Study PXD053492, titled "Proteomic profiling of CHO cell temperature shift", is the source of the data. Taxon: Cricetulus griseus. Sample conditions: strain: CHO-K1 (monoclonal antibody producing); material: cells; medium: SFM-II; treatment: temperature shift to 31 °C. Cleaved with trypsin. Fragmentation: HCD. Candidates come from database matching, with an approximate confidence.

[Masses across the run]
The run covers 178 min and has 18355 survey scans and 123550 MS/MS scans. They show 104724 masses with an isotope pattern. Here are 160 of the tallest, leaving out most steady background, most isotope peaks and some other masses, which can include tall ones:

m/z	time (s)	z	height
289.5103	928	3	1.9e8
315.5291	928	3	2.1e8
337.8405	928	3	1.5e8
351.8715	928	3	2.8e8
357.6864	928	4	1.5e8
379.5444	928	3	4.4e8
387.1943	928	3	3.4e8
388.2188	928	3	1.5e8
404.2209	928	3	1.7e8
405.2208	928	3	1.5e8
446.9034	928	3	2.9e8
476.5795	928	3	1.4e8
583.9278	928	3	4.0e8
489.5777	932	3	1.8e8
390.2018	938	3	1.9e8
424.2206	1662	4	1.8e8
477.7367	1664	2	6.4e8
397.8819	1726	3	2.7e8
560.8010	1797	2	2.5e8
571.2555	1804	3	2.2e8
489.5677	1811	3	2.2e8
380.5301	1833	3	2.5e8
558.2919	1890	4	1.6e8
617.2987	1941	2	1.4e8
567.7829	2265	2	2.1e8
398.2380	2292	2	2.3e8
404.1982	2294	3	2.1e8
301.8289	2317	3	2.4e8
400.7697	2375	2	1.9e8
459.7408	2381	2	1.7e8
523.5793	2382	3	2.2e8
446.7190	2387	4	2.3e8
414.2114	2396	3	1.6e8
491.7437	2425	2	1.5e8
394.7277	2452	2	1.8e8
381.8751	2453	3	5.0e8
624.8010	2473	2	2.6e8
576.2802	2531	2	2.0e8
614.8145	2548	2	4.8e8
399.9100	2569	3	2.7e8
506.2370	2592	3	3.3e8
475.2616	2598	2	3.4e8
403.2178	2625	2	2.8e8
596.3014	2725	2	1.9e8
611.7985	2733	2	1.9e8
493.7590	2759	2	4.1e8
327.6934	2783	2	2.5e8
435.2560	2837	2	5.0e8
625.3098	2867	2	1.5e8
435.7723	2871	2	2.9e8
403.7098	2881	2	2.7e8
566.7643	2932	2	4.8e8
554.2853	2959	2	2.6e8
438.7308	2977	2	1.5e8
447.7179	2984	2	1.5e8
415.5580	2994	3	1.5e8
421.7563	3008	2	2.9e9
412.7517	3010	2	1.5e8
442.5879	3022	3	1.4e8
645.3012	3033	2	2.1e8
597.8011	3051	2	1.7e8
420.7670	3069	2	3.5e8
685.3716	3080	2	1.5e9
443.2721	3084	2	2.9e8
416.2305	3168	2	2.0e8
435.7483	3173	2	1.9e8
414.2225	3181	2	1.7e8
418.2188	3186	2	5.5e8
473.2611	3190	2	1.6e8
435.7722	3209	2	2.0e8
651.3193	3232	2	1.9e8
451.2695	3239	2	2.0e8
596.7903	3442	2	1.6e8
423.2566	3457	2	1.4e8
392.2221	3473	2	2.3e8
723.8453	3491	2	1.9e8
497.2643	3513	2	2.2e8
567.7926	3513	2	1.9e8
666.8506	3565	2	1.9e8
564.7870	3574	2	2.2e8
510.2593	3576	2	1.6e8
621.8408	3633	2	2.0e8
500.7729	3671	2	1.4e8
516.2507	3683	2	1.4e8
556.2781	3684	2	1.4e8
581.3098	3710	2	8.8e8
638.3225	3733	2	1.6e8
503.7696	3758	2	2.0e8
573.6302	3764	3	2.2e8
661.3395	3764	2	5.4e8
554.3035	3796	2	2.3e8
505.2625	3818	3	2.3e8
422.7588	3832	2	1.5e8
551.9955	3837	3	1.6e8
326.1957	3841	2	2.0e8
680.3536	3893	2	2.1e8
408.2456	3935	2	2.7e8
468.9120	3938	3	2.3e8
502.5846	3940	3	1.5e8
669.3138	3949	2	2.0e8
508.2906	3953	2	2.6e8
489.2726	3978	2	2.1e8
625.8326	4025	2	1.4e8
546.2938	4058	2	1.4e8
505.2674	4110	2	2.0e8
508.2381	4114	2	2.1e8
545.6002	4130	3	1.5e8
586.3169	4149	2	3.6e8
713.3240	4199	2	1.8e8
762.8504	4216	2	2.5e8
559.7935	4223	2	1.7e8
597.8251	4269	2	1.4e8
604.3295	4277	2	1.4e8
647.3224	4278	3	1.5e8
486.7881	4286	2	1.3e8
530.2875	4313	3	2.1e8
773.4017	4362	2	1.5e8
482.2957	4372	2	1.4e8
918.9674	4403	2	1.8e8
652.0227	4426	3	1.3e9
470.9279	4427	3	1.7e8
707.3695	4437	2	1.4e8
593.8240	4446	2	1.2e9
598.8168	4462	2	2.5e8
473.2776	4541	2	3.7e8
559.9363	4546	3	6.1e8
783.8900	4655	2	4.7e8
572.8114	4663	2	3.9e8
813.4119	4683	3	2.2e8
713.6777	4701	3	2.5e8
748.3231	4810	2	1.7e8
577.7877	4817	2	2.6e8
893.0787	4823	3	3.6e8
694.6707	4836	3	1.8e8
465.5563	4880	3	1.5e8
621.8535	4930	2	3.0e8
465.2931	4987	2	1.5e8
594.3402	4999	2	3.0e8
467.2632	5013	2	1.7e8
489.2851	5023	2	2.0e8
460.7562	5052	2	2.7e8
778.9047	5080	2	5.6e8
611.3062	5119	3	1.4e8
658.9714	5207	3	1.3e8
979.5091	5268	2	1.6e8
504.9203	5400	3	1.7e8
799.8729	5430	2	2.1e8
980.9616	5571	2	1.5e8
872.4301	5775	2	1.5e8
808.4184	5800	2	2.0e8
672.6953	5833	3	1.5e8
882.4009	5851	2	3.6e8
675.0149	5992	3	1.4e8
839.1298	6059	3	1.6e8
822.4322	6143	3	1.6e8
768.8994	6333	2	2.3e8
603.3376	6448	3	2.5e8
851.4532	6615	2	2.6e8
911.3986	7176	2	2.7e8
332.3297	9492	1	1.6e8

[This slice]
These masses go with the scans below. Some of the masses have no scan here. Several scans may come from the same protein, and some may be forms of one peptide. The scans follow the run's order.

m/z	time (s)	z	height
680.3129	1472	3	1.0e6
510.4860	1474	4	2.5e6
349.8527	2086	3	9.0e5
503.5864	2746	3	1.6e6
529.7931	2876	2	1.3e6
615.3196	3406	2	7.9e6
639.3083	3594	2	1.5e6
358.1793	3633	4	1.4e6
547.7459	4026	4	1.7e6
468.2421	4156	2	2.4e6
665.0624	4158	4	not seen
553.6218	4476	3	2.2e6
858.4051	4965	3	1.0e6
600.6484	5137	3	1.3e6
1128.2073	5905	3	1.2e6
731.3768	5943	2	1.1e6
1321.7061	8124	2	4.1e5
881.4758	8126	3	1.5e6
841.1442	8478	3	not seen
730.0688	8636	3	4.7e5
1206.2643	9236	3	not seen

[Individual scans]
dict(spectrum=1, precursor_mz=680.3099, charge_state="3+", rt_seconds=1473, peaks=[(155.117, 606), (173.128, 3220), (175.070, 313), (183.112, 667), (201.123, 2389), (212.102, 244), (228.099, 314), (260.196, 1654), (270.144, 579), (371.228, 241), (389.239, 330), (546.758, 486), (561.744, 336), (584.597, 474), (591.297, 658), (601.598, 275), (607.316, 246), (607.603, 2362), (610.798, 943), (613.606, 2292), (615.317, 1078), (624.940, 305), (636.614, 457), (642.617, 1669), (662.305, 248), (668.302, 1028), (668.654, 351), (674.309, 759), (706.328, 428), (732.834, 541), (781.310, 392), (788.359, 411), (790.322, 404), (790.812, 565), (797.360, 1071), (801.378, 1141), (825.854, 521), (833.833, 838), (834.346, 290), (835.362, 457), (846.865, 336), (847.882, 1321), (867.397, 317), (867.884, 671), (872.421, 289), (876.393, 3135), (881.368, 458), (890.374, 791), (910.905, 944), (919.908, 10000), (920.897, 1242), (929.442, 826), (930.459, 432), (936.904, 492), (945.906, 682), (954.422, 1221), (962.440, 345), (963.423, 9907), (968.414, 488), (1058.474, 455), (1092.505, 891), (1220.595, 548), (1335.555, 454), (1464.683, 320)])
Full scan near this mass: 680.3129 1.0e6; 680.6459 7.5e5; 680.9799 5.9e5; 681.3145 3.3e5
ID: LSSGTEEDKKEEDSDEIK (prob. 99%)
Fragment annotation: y2 at 260.196 | y3 at 389.239 | y5 at 591.297 | y6 at 706.328 | y7 at 835.362 | y9 at 1092.505 | y9^2 at 546.758 | y10 at 1220.595 | y10^2 at 610.798 | y12 at 1464.683 | y12^2 at 732.834 | y13^2 at 797.360 | y14^2 at 847.882 | y15^2 at 876.393 | y15^3 at 584.597 | y16^2 at 919.908 | y16^3 at 613.606 | y17^2 at 963.423 | y17^3 at 642.617 | b2 at 201.123 | b15^2 at 825.854 | b16^2 at 890.374 | y3-18 at 371.228 | y13-18^2 at 788.359 | y15-18^2 at 867.397 | y15-17^2 at 867.884 | y16-18^2 at 910.905 | y17-18^2 at 954.422 | b2-18 at 183.112 | b3-18 at 270.144 | b16-18^2 at 881.368 | a2 at 173.128 | prec-18^3 at 674.309 | int SS at 175.070

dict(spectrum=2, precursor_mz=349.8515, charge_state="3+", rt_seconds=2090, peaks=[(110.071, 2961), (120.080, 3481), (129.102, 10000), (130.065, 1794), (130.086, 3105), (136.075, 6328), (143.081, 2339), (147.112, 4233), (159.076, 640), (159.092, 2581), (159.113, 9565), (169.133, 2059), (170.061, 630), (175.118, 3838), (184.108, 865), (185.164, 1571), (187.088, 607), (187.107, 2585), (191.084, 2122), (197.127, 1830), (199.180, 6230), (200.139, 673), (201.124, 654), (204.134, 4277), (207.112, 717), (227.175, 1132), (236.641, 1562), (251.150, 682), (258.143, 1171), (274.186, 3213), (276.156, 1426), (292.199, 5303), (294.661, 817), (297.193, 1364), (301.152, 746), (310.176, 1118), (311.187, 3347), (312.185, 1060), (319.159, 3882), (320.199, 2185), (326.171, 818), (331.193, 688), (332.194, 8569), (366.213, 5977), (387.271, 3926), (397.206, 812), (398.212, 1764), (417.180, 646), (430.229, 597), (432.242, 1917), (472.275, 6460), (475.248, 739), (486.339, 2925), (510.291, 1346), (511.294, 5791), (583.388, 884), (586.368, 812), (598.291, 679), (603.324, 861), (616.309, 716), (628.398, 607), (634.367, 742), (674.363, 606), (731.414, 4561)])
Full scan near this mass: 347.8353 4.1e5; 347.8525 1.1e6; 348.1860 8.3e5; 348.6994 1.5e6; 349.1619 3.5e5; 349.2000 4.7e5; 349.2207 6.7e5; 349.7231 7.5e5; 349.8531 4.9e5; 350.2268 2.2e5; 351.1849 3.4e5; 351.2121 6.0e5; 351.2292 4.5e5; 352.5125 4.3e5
ID: RC(cam)IWSTPK (prob. 80%); or something unlisted (prob. 20%)
Fragment annotation: y1 at 147.112 | y4 at 432.242 | y6 at 731.414 | y6^2 at 366.213 | b2^2 at 159.076 | b3 at 430.229 | b4 at 616.309 | y1-17 at 130.086 | y5-17^2 at 301.152 | b4-18 at 598.291 | imm. W at 159.092

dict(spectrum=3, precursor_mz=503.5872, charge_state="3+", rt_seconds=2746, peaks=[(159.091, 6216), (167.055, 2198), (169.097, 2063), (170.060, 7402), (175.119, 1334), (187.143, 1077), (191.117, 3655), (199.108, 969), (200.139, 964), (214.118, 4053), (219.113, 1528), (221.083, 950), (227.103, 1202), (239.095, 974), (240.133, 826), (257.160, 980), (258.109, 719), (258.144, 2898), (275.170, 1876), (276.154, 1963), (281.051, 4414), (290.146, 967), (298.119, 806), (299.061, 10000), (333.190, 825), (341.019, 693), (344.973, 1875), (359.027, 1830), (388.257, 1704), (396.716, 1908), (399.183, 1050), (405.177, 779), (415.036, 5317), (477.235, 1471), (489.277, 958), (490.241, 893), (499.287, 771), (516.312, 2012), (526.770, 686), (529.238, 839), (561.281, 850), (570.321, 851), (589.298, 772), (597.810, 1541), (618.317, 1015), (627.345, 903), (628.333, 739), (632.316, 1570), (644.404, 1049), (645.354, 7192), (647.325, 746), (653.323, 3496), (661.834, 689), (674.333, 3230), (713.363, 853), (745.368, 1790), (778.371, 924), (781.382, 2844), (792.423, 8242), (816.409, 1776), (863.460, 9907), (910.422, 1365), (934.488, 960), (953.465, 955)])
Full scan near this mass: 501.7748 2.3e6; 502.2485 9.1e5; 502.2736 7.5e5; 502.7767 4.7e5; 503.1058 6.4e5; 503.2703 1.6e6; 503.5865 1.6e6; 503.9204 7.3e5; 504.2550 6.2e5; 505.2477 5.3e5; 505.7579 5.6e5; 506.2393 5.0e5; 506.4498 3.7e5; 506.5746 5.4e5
ID: WQAAVHAAPSVDEK (prob. 99%)
Fragment annotation: y2 at 276.154 | y6 at 674.333 | y7 at 745.368 | y8 at 816.409 | y9 at 953.465 | y9^2 at 477.235 | y10^2 at 526.770 | y12^2 at 597.810 | y13^2 at 661.834 | y2-18 at 258.144 | y12-17^2 at 589.298 | y13-17^2 at 653.323 | b2-17 at 298.119 | int AAP at 240.133 | int PSVD at 399.183 | imm. W at 159.091
Likely also present: AAAFEQLQK, charge 2, m/z 503.27; its peaks: b3 at 214.118 | y2 at 275.170 | y3 at 388.257 | y4 at 516.312 | y5 at 645.354 | y6 at 792.423 | y7 at 863.460

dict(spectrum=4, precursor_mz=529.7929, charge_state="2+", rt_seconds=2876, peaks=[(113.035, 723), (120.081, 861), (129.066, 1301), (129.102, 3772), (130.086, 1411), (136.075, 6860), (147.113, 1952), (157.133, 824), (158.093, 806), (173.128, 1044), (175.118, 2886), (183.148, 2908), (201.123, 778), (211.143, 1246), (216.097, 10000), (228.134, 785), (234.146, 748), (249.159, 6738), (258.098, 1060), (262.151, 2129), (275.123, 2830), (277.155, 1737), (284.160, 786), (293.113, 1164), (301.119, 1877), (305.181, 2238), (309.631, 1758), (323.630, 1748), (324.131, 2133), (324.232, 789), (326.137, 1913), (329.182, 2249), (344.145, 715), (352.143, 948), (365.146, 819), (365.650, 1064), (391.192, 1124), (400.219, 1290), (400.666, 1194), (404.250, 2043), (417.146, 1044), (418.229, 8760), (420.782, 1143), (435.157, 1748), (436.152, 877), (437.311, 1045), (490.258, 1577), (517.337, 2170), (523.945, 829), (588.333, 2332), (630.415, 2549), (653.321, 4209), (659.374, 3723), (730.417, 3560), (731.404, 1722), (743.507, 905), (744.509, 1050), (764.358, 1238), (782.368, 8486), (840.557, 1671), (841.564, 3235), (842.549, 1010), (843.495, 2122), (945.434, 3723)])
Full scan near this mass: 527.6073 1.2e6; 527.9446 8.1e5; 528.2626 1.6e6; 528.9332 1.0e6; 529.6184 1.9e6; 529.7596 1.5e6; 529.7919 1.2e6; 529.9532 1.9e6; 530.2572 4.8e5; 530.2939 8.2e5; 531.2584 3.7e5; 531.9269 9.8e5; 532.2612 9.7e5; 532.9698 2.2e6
ID: TNLAAGIPSSK (prob. 99%)
Fragment annotation: y1 at 147.113 | y2 at 234.146 | y4 at 418.229 | y6 at 588.333 | y7 at 659.374 | y8 at 730.417 | y9 at 843.495 | b2 at 216.097 | b3 at 329.182 | b4 at 400.219 | y1-18 at 129.102 | y1-17 at 130.086
Likely also present: IYEYVESR, charge 2, m/z 529.76; its peaks: y1 at 175.118 | y2 at 262.151 | b2 at 277.155 | y3 at 391.192 | y5 at 653.321 | y6 at 782.368 | y7 at 945.434

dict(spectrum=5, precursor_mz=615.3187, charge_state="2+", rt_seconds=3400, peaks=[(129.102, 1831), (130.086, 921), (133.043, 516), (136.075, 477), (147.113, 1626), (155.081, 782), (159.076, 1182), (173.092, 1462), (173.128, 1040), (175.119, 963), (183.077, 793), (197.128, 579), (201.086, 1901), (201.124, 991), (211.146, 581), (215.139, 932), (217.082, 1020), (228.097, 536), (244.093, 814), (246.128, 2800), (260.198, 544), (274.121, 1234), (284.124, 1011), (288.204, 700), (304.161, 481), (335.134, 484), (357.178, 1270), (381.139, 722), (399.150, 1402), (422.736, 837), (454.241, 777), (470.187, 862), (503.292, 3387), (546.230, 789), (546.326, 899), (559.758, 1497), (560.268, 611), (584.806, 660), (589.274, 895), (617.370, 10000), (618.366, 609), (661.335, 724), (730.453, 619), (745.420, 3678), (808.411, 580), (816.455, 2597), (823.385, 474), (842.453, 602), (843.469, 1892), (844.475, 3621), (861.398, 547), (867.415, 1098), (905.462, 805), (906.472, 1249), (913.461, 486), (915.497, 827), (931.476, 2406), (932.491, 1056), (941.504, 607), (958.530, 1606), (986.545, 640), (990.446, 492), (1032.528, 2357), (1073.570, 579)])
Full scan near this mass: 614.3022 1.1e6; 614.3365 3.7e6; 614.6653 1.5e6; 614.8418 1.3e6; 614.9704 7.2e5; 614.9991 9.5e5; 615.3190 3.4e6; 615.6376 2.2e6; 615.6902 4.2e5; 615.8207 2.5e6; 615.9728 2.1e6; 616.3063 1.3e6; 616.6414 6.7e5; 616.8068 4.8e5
ID: LDQQQLSELR (prob. 35%); or something unlisted (prob. 65%)
Fragment annotation: y1 at 175.119 | y2 at 288.204 | y5 at 617.370 | y6 at 745.420 | b3 at 357.178 | a2 at 201.124

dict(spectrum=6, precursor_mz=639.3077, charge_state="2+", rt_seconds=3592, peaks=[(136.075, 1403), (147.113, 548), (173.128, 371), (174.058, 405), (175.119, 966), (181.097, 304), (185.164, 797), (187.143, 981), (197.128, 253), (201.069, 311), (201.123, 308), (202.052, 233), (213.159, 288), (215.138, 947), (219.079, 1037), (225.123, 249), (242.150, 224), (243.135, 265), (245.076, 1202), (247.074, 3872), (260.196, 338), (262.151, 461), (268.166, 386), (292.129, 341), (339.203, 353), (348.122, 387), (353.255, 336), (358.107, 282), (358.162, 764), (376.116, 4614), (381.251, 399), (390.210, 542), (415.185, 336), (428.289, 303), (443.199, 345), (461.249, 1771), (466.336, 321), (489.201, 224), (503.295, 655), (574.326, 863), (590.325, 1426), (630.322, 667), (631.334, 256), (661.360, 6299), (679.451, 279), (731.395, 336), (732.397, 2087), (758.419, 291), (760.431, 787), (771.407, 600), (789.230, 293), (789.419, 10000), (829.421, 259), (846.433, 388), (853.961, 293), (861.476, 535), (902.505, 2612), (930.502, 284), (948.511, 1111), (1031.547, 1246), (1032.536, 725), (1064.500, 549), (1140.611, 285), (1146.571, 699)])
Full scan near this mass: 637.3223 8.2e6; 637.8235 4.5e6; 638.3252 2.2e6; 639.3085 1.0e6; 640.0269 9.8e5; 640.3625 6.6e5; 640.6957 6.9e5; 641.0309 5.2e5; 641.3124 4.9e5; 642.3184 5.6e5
ID: MDELGASIAQSR (prob. 99%)
Fragment annotation: y1 at 175.119 | y2 at 262.151 | y3 at 390.210 | y4 at 461.249 | y5 at 574.326 | y6 at 661.360 | y7 at 732.397 | y8 at 789.419 | y9 at 902.505 | y10 at 1031.547 | y11 at 1146.571 | b2 at 247.074 | b3 at 376.116 | b4 at 489.201 | y8-18 at 771.407 | b3-18 at 358.107 | a2 at 219.079 | a3 at 348.122 | int SI-28 at 173.128 | int SI at 201.123 | int EL-28 at 215.138 | int EL-18 at 225.123 | int LGA at 242.150 | int EL at 243.135 | int DE at 245.076 | int DEL at 358.162
Likely also present: VIKPLQYQSTVASGTVAR, charge 3, m/z 640.03; its peaks: b2 at 213.159 | y5 at 503.295 | y6 at 590.325 | b6 at 679.451 | y8 at 760.431 | y9 at 861.476 | y10 at 948.511

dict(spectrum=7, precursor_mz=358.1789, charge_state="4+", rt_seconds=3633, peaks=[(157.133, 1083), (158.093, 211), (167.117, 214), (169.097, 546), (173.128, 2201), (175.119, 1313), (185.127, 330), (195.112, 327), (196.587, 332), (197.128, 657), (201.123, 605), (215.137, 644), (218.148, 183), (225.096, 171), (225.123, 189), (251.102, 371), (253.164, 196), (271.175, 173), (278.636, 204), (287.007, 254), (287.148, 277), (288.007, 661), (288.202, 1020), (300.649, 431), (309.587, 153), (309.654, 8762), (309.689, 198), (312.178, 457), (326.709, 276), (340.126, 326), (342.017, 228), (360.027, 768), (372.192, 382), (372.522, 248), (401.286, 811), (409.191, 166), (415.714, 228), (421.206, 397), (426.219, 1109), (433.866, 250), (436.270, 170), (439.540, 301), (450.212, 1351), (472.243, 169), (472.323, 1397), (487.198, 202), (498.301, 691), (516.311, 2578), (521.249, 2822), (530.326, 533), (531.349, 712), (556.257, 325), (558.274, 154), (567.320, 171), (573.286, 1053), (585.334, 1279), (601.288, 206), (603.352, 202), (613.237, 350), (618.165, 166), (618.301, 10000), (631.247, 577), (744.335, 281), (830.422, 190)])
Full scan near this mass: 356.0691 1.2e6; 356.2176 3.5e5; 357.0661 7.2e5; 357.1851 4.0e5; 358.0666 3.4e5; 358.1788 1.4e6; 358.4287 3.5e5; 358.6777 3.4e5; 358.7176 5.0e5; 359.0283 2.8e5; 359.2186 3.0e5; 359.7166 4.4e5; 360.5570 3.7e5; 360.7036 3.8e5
ID: LDSHFSGLFNHR (prob. 90%)
Fragment annotation: y1 at 175.119 | y2 at 312.178 | y3 at 426.219 | y4 at 573.286 | y4^2 at 287.148 | y7 at 830.422 | y7^2 at 415.714 | y9^3 at 372.192 | y10^2 at 601.288 | y11^3 at 439.540 | b7 at 744.335 | y1-17 at 158.093 | y3-17 at 409.191 | y4-17 at 556.257 | y4-17^2 at 278.636 | a2 at 201.123

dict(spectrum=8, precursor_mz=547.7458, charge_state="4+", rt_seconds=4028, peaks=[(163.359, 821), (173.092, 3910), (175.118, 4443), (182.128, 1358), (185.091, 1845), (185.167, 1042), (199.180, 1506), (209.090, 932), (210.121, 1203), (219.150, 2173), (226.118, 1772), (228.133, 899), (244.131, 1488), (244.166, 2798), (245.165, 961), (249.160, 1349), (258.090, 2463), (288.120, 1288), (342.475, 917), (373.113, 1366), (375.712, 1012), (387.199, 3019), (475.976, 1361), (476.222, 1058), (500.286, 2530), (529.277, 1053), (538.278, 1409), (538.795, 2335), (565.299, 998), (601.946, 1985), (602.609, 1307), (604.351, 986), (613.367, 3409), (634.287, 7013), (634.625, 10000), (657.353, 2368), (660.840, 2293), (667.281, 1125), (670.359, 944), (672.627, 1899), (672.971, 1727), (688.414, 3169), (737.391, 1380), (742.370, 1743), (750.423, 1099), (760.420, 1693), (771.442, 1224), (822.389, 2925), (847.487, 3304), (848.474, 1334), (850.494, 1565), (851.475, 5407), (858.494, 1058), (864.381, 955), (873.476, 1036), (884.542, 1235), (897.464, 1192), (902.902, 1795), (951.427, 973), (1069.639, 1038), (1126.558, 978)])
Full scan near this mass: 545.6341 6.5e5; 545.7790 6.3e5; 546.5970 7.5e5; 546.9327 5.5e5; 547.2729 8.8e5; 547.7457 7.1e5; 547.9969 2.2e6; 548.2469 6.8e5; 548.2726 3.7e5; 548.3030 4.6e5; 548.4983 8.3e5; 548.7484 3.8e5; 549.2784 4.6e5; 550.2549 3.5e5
ID: TADPC(cam)C(cam)YGHTQFHLLPDR (prob. 99%)
Fragment annotation: y1 at 175.118 | y3 at 387.199 | y4 at 500.286 | y5 at 613.367 | y6 at 750.423 | y6^2 at 375.712 | y11^2 at 660.840 | y12^2 at 742.370 | y13^2 at 822.389 | y14^3 at 601.946 | y15^3 at 634.287 | y16^3 at 672.627 | b2 at 173.092 | b3 at 288.120 | y15^3 M+1 at 634.625

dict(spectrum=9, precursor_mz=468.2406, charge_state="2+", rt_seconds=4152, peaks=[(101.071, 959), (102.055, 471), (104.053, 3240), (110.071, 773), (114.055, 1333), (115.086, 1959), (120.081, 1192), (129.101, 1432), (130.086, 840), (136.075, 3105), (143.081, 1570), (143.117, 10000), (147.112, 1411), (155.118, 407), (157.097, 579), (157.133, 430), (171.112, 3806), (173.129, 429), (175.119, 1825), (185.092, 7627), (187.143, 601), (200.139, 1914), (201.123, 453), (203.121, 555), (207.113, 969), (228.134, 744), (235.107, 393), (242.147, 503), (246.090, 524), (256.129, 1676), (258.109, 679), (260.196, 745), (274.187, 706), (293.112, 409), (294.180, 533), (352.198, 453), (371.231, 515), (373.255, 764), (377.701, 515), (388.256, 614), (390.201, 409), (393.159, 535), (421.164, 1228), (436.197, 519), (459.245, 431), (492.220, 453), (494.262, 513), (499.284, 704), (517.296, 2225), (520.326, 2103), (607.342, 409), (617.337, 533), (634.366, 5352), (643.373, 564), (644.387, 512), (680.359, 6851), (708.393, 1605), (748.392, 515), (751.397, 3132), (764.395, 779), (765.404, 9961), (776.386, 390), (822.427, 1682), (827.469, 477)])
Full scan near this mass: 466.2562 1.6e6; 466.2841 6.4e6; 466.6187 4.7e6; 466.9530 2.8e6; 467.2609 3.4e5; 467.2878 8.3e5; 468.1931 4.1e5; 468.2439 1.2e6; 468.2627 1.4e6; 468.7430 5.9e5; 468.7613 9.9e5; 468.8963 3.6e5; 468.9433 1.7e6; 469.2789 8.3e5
ID: (ac)-AAAYEQLK (prob. 90%)
Fragment annotation: y1 at 147.112 | y2 at 260.196 | y3 at 388.256 | y4 at 517.296 | y5 at 680.359 | y6 at 751.397 | y7 at 822.427 | b1 at 114.055 | b2 at 185.092 | b3 at 256.129 | y1-18 at 129.101 | y1-17 at 130.086 | y3-17 at 371.231 | y4-18 at 499.284 | a2 at 157.097 | a3 at 228.134 | imm. Q at 101.071 | imm. E at 102.055 | imm. Y at 136.075

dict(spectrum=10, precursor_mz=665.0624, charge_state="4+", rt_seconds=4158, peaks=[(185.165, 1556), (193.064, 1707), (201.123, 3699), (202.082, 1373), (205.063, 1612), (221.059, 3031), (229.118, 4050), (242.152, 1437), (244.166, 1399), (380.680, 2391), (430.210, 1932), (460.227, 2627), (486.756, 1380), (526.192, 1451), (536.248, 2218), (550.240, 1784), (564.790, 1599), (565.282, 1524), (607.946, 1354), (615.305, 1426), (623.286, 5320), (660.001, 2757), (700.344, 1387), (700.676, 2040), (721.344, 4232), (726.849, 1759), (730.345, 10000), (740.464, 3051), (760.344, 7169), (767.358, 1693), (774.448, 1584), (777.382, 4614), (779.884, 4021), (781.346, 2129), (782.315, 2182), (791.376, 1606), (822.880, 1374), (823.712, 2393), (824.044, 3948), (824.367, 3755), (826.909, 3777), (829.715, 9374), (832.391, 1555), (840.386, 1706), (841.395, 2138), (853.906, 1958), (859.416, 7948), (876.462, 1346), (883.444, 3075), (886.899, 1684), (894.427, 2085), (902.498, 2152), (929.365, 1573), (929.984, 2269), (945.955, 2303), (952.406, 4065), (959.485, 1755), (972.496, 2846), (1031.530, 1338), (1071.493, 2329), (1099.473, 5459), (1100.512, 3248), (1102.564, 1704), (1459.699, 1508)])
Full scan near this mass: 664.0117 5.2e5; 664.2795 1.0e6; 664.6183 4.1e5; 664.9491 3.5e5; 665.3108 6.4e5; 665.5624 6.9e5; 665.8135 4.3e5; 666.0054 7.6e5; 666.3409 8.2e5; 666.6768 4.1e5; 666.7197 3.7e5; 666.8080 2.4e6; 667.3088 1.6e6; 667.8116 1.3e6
ID: GIDSEGHAANFVETEQIVHYNGNR (prob. 99%)
Fragment annotation: y4 at 460.227 | y5 at 623.286 | y6 at 760.344 | y6^2 at 380.680 | y7 at 859.416 | y7^2 at 430.210 | y8 at 972.496 | y8^2 at 486.756 | y10^2 at 615.305 | y12 at 1459.699 | y12^2 at 730.345 | y13^2 at 779.884 | y16^2 at 945.955 | y18^3 at 700.344 | y21^3 at 791.376 | y22^3 at 829.715 | b10 at 952.406 | b11 at 1099.473 | b11^2 at 550.240 | y12-18^2 at 721.344 | int ID-28 at 201.123 | int ID at 229.118 | int QI at 242.152 | y18^3 M+1 at 700.676

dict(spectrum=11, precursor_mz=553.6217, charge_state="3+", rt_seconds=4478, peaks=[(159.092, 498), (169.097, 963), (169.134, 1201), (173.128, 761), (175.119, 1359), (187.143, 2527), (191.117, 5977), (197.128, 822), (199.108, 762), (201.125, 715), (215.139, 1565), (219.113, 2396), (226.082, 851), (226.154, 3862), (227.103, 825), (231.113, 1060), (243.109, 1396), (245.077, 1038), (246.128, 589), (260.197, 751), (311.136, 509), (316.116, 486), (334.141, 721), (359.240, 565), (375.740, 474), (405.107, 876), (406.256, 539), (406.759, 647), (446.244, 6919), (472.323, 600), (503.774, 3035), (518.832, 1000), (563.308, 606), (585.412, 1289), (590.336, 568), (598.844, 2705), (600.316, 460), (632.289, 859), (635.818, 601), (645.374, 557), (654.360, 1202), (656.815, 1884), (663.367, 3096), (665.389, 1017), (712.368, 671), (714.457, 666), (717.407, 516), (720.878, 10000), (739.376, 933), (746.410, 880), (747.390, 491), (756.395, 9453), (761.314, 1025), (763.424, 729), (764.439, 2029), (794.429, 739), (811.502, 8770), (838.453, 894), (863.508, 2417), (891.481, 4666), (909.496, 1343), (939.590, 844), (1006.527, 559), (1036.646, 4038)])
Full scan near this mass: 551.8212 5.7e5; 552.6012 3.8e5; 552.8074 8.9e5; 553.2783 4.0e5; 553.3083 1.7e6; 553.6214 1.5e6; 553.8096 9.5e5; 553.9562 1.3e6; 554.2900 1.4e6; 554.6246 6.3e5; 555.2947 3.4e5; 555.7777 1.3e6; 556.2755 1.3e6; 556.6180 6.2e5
ID: unassigned

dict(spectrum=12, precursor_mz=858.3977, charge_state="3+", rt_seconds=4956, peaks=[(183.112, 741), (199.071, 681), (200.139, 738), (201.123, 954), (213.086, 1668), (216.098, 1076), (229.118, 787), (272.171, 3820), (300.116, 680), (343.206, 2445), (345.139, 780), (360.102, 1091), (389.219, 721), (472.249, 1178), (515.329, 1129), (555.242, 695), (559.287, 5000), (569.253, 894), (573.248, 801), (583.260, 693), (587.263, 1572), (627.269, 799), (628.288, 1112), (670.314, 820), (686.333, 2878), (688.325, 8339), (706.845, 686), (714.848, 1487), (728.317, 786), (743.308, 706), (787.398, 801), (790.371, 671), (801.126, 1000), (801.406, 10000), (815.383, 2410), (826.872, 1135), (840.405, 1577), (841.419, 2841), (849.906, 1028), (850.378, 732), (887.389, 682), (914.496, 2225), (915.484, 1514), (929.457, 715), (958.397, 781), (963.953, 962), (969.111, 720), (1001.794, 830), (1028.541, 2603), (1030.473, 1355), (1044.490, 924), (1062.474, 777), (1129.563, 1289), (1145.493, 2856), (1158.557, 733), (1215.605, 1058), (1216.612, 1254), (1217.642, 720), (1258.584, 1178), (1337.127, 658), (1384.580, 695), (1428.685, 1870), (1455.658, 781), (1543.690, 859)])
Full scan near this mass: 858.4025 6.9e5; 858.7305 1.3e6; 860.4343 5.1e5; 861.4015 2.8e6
ID: LGSEAEVESQDPDSTNLLESEAPR (prob. 98%)
Fragment annotation: y2 at 272.171 | y3 at 343.206 | y4 at 472.249 | y5 at 559.287 | y6 at 688.325 | y7 at 801.406 | y8 at 914.496 | y9 at 1028.541 | y10 at 1129.563 | y11 at 1216.612 | y13 at 1428.685 | y13^2 at 714.848 | b6 at 587.263 | b7 at 686.333 | b8 at 815.383 | b10 at 1030.473 | b11 at 1145.493 | y6-18 at 670.314 | b6-18 at 569.253 | int EV-28 at 201.123 | int DP at 213.086 | int SQ at 216.098 | int EV at 229.118 | int PDS at 300.116 | int ESQ at 345.139 | int PDSTNL at 628.288

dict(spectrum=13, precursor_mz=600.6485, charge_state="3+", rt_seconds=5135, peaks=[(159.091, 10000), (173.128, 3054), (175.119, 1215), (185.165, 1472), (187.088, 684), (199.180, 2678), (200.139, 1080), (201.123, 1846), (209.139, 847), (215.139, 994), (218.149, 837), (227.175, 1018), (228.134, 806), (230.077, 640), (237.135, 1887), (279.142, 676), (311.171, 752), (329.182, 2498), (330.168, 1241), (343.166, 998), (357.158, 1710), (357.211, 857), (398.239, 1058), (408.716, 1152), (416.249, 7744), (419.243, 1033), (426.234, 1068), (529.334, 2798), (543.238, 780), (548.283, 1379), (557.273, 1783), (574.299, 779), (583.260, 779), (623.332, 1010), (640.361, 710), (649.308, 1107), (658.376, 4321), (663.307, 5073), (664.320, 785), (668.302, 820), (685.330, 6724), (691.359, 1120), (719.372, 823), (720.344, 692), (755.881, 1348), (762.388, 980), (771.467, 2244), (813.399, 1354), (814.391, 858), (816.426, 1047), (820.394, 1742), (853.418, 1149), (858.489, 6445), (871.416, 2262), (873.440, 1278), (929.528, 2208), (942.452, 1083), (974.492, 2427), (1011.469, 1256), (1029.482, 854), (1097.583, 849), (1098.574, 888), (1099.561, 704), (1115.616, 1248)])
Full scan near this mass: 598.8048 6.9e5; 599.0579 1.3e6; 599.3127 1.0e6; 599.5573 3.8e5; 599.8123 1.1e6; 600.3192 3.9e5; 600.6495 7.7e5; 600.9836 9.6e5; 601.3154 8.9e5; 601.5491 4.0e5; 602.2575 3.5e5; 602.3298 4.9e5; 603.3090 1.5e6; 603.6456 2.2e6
ID: KAEPMQWASLELPTAK (prob. 99%)
Fragment annotation: y2 at 218.149 | y4 at 416.249 | y5 at 529.334 | y6 at 658.376 | y7 at 771.467 | y8 at 858.489 | y9 at 929.528 | y10 at 1115.616 | b2 at 200.139 | b3 at 329.182 | b4 at 426.234 | b5 at 557.273 | b5^2 at 279.142 | b6 at 685.330 | b6^2 at 343.166 | b7 at 871.416 | b8 at 942.452 | b9 at 1029.482 | y2-17 at 201.123 | y4-18 at 398.239 | y6-18 at 640.361 | y10-17 at 1098.574 | b3-18 at 311.171 | b6-17 at 668.302 | b9-18 at 1011.469 | int SLE at 330.168 | int PMQ at 357.158 | int PMQW at 543.238 | imm. W at 159.091

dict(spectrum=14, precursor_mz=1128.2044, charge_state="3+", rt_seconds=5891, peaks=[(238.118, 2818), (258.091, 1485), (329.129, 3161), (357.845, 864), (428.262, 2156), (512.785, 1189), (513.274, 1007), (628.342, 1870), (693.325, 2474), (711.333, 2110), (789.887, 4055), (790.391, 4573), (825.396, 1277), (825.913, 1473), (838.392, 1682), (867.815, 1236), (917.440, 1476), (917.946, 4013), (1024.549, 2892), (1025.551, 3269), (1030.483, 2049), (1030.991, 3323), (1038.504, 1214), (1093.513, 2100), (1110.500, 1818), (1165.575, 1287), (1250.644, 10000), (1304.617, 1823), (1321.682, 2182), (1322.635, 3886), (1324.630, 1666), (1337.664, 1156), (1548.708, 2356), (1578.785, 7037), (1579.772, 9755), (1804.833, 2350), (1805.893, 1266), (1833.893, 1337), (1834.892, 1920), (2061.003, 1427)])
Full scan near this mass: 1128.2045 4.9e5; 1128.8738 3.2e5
ID: GATPEPSAPSASPTAPEPSAPC(cam)APEPWLAEGPVR via the M+1 peak (prob. 90%)
Fragment annotation: y4 at 428.262 | y6 at 628.342 | y9 at 1024.549 | y9^2 at 512.785 | y11 at 1250.644 | y12 at 1321.682 | y14 at 1578.785 | y14^2 at 789.887 | y15^2 at 825.396 | y17 at 1833.893 | y17^2 at 917.440 | y19^2 at 1030.483 | b8 at 711.333 | b15 at 1322.635 | b17 at 1548.708 | b8-18 at 693.325 | b15-18 at 1304.617 | int PC(cam) at 258.091 | int APC(cam) at 329.129 | y14^2 M+1 at 790.391 | y17^2 M+1 at 917.946 | y9 M+1 at 1025.551 | y19^2 M+1 at 1030.991 | y17 M+1 at 1834.892

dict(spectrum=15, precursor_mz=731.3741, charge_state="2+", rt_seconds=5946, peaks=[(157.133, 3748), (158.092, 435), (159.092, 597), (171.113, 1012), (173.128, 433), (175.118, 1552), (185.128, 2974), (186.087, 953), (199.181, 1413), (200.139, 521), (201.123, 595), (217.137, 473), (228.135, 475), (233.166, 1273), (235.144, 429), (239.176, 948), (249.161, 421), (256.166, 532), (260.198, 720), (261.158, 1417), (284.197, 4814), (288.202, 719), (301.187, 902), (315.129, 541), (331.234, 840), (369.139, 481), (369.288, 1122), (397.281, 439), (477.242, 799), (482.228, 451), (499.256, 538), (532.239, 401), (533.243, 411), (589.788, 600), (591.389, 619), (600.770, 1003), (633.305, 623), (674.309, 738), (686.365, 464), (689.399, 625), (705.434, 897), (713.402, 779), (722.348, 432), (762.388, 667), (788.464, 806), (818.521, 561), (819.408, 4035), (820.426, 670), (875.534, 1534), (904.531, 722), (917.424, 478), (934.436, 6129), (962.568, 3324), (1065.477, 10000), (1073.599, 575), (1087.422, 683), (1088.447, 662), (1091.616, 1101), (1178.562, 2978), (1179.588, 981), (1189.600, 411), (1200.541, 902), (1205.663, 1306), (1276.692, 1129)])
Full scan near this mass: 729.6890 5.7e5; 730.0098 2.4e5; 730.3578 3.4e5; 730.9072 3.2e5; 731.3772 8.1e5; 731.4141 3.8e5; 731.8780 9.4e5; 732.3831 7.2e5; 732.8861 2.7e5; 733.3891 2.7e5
ID: LGLIMDGC(cam)NSLLR (prob. 90%)
Fragment annotation: y1 at 175.118 | y2 at 288.202 | y6 at 762.388 | y7 at 819.408 | y8 at 934.436 | y9 at 1065.477 | y9^2 at 533.243 | y10 at 1178.562 | y10^2 at 589.788 | b2 at 171.113 | b3 at 284.197 | b4 at 397.281 | y1-17 at 158.092 | y8-17 at 917.424 | a4 at 369.288 | int SL-28 at 173.128 | int SL at 201.123

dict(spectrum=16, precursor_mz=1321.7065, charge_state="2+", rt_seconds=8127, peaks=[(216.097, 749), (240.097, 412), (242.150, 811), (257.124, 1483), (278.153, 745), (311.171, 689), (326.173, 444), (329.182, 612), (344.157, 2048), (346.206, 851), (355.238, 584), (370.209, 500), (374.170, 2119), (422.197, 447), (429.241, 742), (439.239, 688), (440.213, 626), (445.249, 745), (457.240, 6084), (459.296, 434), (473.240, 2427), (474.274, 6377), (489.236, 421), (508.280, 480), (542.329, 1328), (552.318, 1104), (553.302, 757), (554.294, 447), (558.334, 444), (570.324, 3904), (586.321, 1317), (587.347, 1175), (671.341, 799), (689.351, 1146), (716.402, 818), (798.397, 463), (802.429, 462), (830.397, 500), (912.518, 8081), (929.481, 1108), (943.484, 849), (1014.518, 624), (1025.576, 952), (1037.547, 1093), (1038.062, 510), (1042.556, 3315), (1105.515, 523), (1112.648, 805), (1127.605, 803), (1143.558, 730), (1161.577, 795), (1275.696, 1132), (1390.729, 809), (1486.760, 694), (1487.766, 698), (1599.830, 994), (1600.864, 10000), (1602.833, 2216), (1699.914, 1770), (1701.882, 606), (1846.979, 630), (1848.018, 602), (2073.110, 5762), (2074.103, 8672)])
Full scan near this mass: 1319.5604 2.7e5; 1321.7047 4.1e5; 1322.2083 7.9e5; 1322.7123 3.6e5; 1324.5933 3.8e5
ID: ISQQLPEFVPLDYSIPVEIPVMK (prob. 99%)
Fragment annotation: y2 at 278.153 | y4 at 474.274 | y6 at 716.402 | y8 at 912.518 | y10 at 1112.648 | y11 at 1275.696 | y12 at 1390.729 | y14 at 1600.864 | y15 at 1699.914 | y16 at 1846.979 | y18 at 2073.110 | b3 at 329.182 | b4 at 457.240 | b5 at 570.324 | b8 at 943.484 | b9 at 1042.556 | b3-18 at 311.171 | b4-17 at 440.213 | b5-18 at 552.318 | b5-17 at 553.302 | a5 at 542.329 | int SQ at 216.097 | int QL at 242.150 | int QQ at 257.124 | int PLD at 326.173 | int SQQ at 344.157 | int QQL at 370.209 | int PEF at 374.170 | int PEFV at 473.240 | int PLDY at 489.236 | int PLDYSI at 689.351 | y18 M+1 at 2074.103

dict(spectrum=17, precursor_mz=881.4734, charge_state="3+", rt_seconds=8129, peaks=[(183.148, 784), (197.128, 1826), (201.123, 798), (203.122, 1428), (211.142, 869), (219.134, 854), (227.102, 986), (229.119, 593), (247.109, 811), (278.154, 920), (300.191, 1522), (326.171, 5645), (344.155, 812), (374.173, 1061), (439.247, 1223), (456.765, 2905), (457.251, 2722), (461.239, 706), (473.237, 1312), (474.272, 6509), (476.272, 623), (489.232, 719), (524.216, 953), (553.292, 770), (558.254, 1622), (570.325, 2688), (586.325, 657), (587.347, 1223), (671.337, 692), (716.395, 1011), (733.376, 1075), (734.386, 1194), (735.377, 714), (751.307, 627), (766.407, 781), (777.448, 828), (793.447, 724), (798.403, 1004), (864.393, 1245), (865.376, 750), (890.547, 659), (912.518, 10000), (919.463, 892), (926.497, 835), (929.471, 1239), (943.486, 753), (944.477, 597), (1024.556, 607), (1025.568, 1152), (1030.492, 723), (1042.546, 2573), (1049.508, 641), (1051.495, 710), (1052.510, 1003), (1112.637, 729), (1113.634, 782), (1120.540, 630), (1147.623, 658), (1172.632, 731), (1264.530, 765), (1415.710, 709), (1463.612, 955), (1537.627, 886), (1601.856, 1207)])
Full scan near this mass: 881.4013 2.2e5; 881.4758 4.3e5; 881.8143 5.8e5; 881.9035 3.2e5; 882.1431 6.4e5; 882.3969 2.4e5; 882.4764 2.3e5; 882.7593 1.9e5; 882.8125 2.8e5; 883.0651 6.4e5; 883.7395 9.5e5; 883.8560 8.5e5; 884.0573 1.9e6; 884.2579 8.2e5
Same neutral mass as scan 16, at another charge and at about the same time. Recurring here: that scan's b5, b8, b9, y2, y4, y6, y8 and y10.
ID: ISQQLPEFVPLDYSIPVEIPVMK (prob. 90%)
Fragment annotation: y2 at 278.154 | y4 at 474.272 | y5 at 587.347 | y6 at 716.395 | y8 at 912.518 | y8^2 at 456.765 | y10 at 1112.637 | b2 at 201.123 | b5 at 570.325 | b8 at 943.486 | b9 at 1042.546 | y4-17 at 457.251 | b5-17 at 553.292 | b9-18 at 1024.556 | int LP-28 at 183.148 | int VP at 197.128 | int LP at 211.142 | int PE at 227.102 | int LD at 229.119 | int PLD at 326.171 | int SQQ at 344.155 | int PEF at 374.173 | int YSIP at 461.239 | int PEFV at 473.237 | int PLDY at 489.232 | y10 M+1 at 1113.634

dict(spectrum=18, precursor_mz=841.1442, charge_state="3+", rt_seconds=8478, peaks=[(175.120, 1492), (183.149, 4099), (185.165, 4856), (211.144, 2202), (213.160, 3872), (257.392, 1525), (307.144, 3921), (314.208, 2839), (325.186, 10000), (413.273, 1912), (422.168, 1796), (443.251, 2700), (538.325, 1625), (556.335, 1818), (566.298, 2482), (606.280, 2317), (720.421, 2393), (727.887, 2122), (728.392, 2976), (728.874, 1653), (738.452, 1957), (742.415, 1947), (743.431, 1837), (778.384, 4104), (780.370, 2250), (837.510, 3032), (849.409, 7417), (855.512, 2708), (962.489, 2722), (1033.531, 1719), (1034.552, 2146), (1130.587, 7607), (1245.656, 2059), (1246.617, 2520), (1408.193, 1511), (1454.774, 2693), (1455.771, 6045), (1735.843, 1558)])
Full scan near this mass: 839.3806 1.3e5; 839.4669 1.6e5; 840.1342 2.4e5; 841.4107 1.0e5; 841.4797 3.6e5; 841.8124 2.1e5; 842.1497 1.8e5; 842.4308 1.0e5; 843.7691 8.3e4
ID: LVETLVSLLVPLNPALATAALDC(cam)K (prob. 99%)
Fragment annotation: y2 at 307.144 | y3 at 422.168 | y5 at 606.280 | y7 at 778.384 | y8 at 849.409 | y9 at 962.489 | y10 at 1033.531 | y11 at 1130.587 | y14 at 1454.774 | y14^2 at 727.887 | b2 at 213.160 | b4 at 443.251 | b5 at 556.335 | b8 at 855.512 | b5-18 at 538.325 | b8-18 at 837.510 | a2 at 185.165 | a3 at 314.208 | int PL-28 at 183.149 | int PL at 211.144 | int PLN at 325.186 | int LVSL at 413.273 | y14^2 M+1 at 728.392

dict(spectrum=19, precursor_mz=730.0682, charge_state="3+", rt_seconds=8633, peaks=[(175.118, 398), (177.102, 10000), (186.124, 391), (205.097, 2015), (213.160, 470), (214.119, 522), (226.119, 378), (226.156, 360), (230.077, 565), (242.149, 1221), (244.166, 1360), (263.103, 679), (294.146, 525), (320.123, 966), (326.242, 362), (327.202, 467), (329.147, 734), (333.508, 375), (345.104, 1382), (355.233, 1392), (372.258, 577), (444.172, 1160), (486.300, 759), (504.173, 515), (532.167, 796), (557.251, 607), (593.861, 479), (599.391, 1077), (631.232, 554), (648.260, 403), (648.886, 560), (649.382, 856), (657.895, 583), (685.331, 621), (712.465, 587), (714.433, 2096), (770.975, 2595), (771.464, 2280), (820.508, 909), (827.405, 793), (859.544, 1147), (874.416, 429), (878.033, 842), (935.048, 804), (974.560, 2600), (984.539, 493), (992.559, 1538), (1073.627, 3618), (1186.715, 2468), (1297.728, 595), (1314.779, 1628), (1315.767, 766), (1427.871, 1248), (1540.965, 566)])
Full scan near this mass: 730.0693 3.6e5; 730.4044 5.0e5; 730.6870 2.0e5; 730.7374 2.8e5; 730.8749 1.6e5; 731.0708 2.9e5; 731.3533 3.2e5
ID: GFDDNVLLQIVDFLLNKPK (prob. 99%)
Fragment annotation: y2 at 244.166 | y3 at 372.258 | y4 at 486.300 | y5 at 599.391 | y6 at 712.465 | y7 at 859.544 | y8 at 974.560 | y9 at 1073.627 | y10 at 1186.715 | y10^2 at 593.861 | y11 at 1314.779 | y11^2 at 657.895 | y12 at 1427.871 | y12^2 at 714.433 | y13 at 1540.965 | y13^2 at 770.975 | y14^2 at 820.508 | y16^2 at 935.048 | y17^2 at 992.559 | b2 at 205.097 | b3 at 320.123 | b6 at 648.260 | b8 at 874.416 | y2-18 at 226.156 | y3-17 at 355.233 | y11-17 at 1297.728 | y11-18^2 at 648.886 | y11-17^2 at 649.382 | b5-17 at 532.167 | b6-17 at 631.232 | a2 at 177.102 | int NV-28 at 186.124 | int VL at 213.160 | int NV at 214.119 | int DN at 230.077 | int LQ at 242.149 | int FD at 263.103 | int VLL at 326.242 | int NVL at 327.202 | int DNV at 329.147 | int DDN at 345.104 | int DDNV at 444.172

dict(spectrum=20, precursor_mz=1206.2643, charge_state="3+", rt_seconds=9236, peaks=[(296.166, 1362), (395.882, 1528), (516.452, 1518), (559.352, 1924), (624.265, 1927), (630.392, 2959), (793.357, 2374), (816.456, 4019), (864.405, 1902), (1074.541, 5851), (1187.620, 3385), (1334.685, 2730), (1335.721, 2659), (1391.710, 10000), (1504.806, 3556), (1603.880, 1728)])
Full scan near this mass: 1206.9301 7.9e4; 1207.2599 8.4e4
ID: VSQMFAEATSTLQNFQTEVLGFIEEGEATLLGR (prob. 90%)
Fragment annotation: y5 at 559.352 | y6 at 630.392 | y8 at 816.456 | y10 at 1074.541 | y11 at 1187.620 | y12 at 1334.685 | y13 at 1391.710 | y14 at 1504.806 | y15 at 1603.880 | b7 at 793.357 | b8 at 864.405

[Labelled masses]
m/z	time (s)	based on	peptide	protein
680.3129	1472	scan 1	LSSGTEEDKKEEDSDEIK	Chordc1
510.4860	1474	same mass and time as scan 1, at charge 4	LSSGTEEDKKEEDSDEIK	Chordc1
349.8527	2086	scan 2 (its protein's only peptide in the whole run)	RC(cam)IWSTPK (uncertain)	Peptidyl-prolyl cis-trans isomerase A (A0A061IDC7), if the peptide is right (rests on one peptide)
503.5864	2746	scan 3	WQAAVHAAPSVDEK	28S ribosomal protein S30 (A0A061IG64)
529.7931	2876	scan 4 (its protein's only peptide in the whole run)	TNLAAGIPSSK	Tmem230 (rests on one peptide)
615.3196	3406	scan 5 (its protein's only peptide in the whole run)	LDQQQLSELR (only a guess)	Hook2, if the peptide is right (rests on one peptide)
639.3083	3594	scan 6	MDELGASIAQSR	Trim47
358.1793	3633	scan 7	LDSHFSGLFNHR	Trim47
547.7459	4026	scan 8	TADPC(cam)C(cam)YGHTQFHLLPDR	28S ribosomal protein S30 (A0A061IG64)
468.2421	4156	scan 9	(ac)-AAAYEQLK	Sacm1l
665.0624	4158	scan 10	GIDSEGHAANFVETEQIVHYNGNR	Sacm1l
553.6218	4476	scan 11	unknown	-
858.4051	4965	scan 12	LGSEAEVESQDPDSTNLLESEAPR	Trim47
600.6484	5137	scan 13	KAEPMQWASLELPTAK	Chordc1
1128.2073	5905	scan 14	GATPEPSAPSASPTAPEPSAPC(cam)APEPWLAEGPVR via the M+1 peak	Trim47
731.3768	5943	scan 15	LGLIMDGC(cam)NSLLR	Sacm1l
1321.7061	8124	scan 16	ISQQLPEFVPLDYSIPVEIPVMK	28S ribosomal protein S30 (A0A061IG64)
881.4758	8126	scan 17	ISQQLPEFVPLDYSIPVEIPVMK	28S ribosomal protein S30 (A0A061IG64)
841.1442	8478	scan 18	LVETLVSLLVPLNPALATAALDC(cam)K	28S ribosomal protein S30 (A0A061IG64)
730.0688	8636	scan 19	GFDDNVLLQIVDFLLNKPK	28S ribosomal protein S30 (A0A061IG64)
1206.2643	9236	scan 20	VSQMFAEATSTLQNFQTEVLGFIEEGEATLLGR	Trim47

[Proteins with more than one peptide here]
- Scans 1 and 13: 2 peptides of Cysteine and histidine-rich domain-containing protein 1 (Chordc1, G3I8H9). These scans cover residues 135-152 and 306-321 of its 332 residues.
- Scans 3, 8, 16, 17, 18 and 19: 5 peptides of 28S ribosomal protein S30 (H671_2g6881, A0A061IG64). These scans cover residues 65-78, 171-194, 234-256, 279-296 and 415-433 of its 451 residues.
- Scans 6, 7, 12, 14 and 20: 5 peptides of E3 ubiquitin-protein ligase TRIM47 (Trim47, A0A8C2N5G8). These scans cover residues 98-131, 242-253, 270-302, 400-423 and 600-611 of its 641 residues.
- Scans 9, 10 and 15: 3 peptides of Phosphatidylinositol-3-phosphatase SAC1 (Sacm1l, A0A8C2LW02). These scans cover residues 2-9, 226-249 and 467-479 of its 586 residues.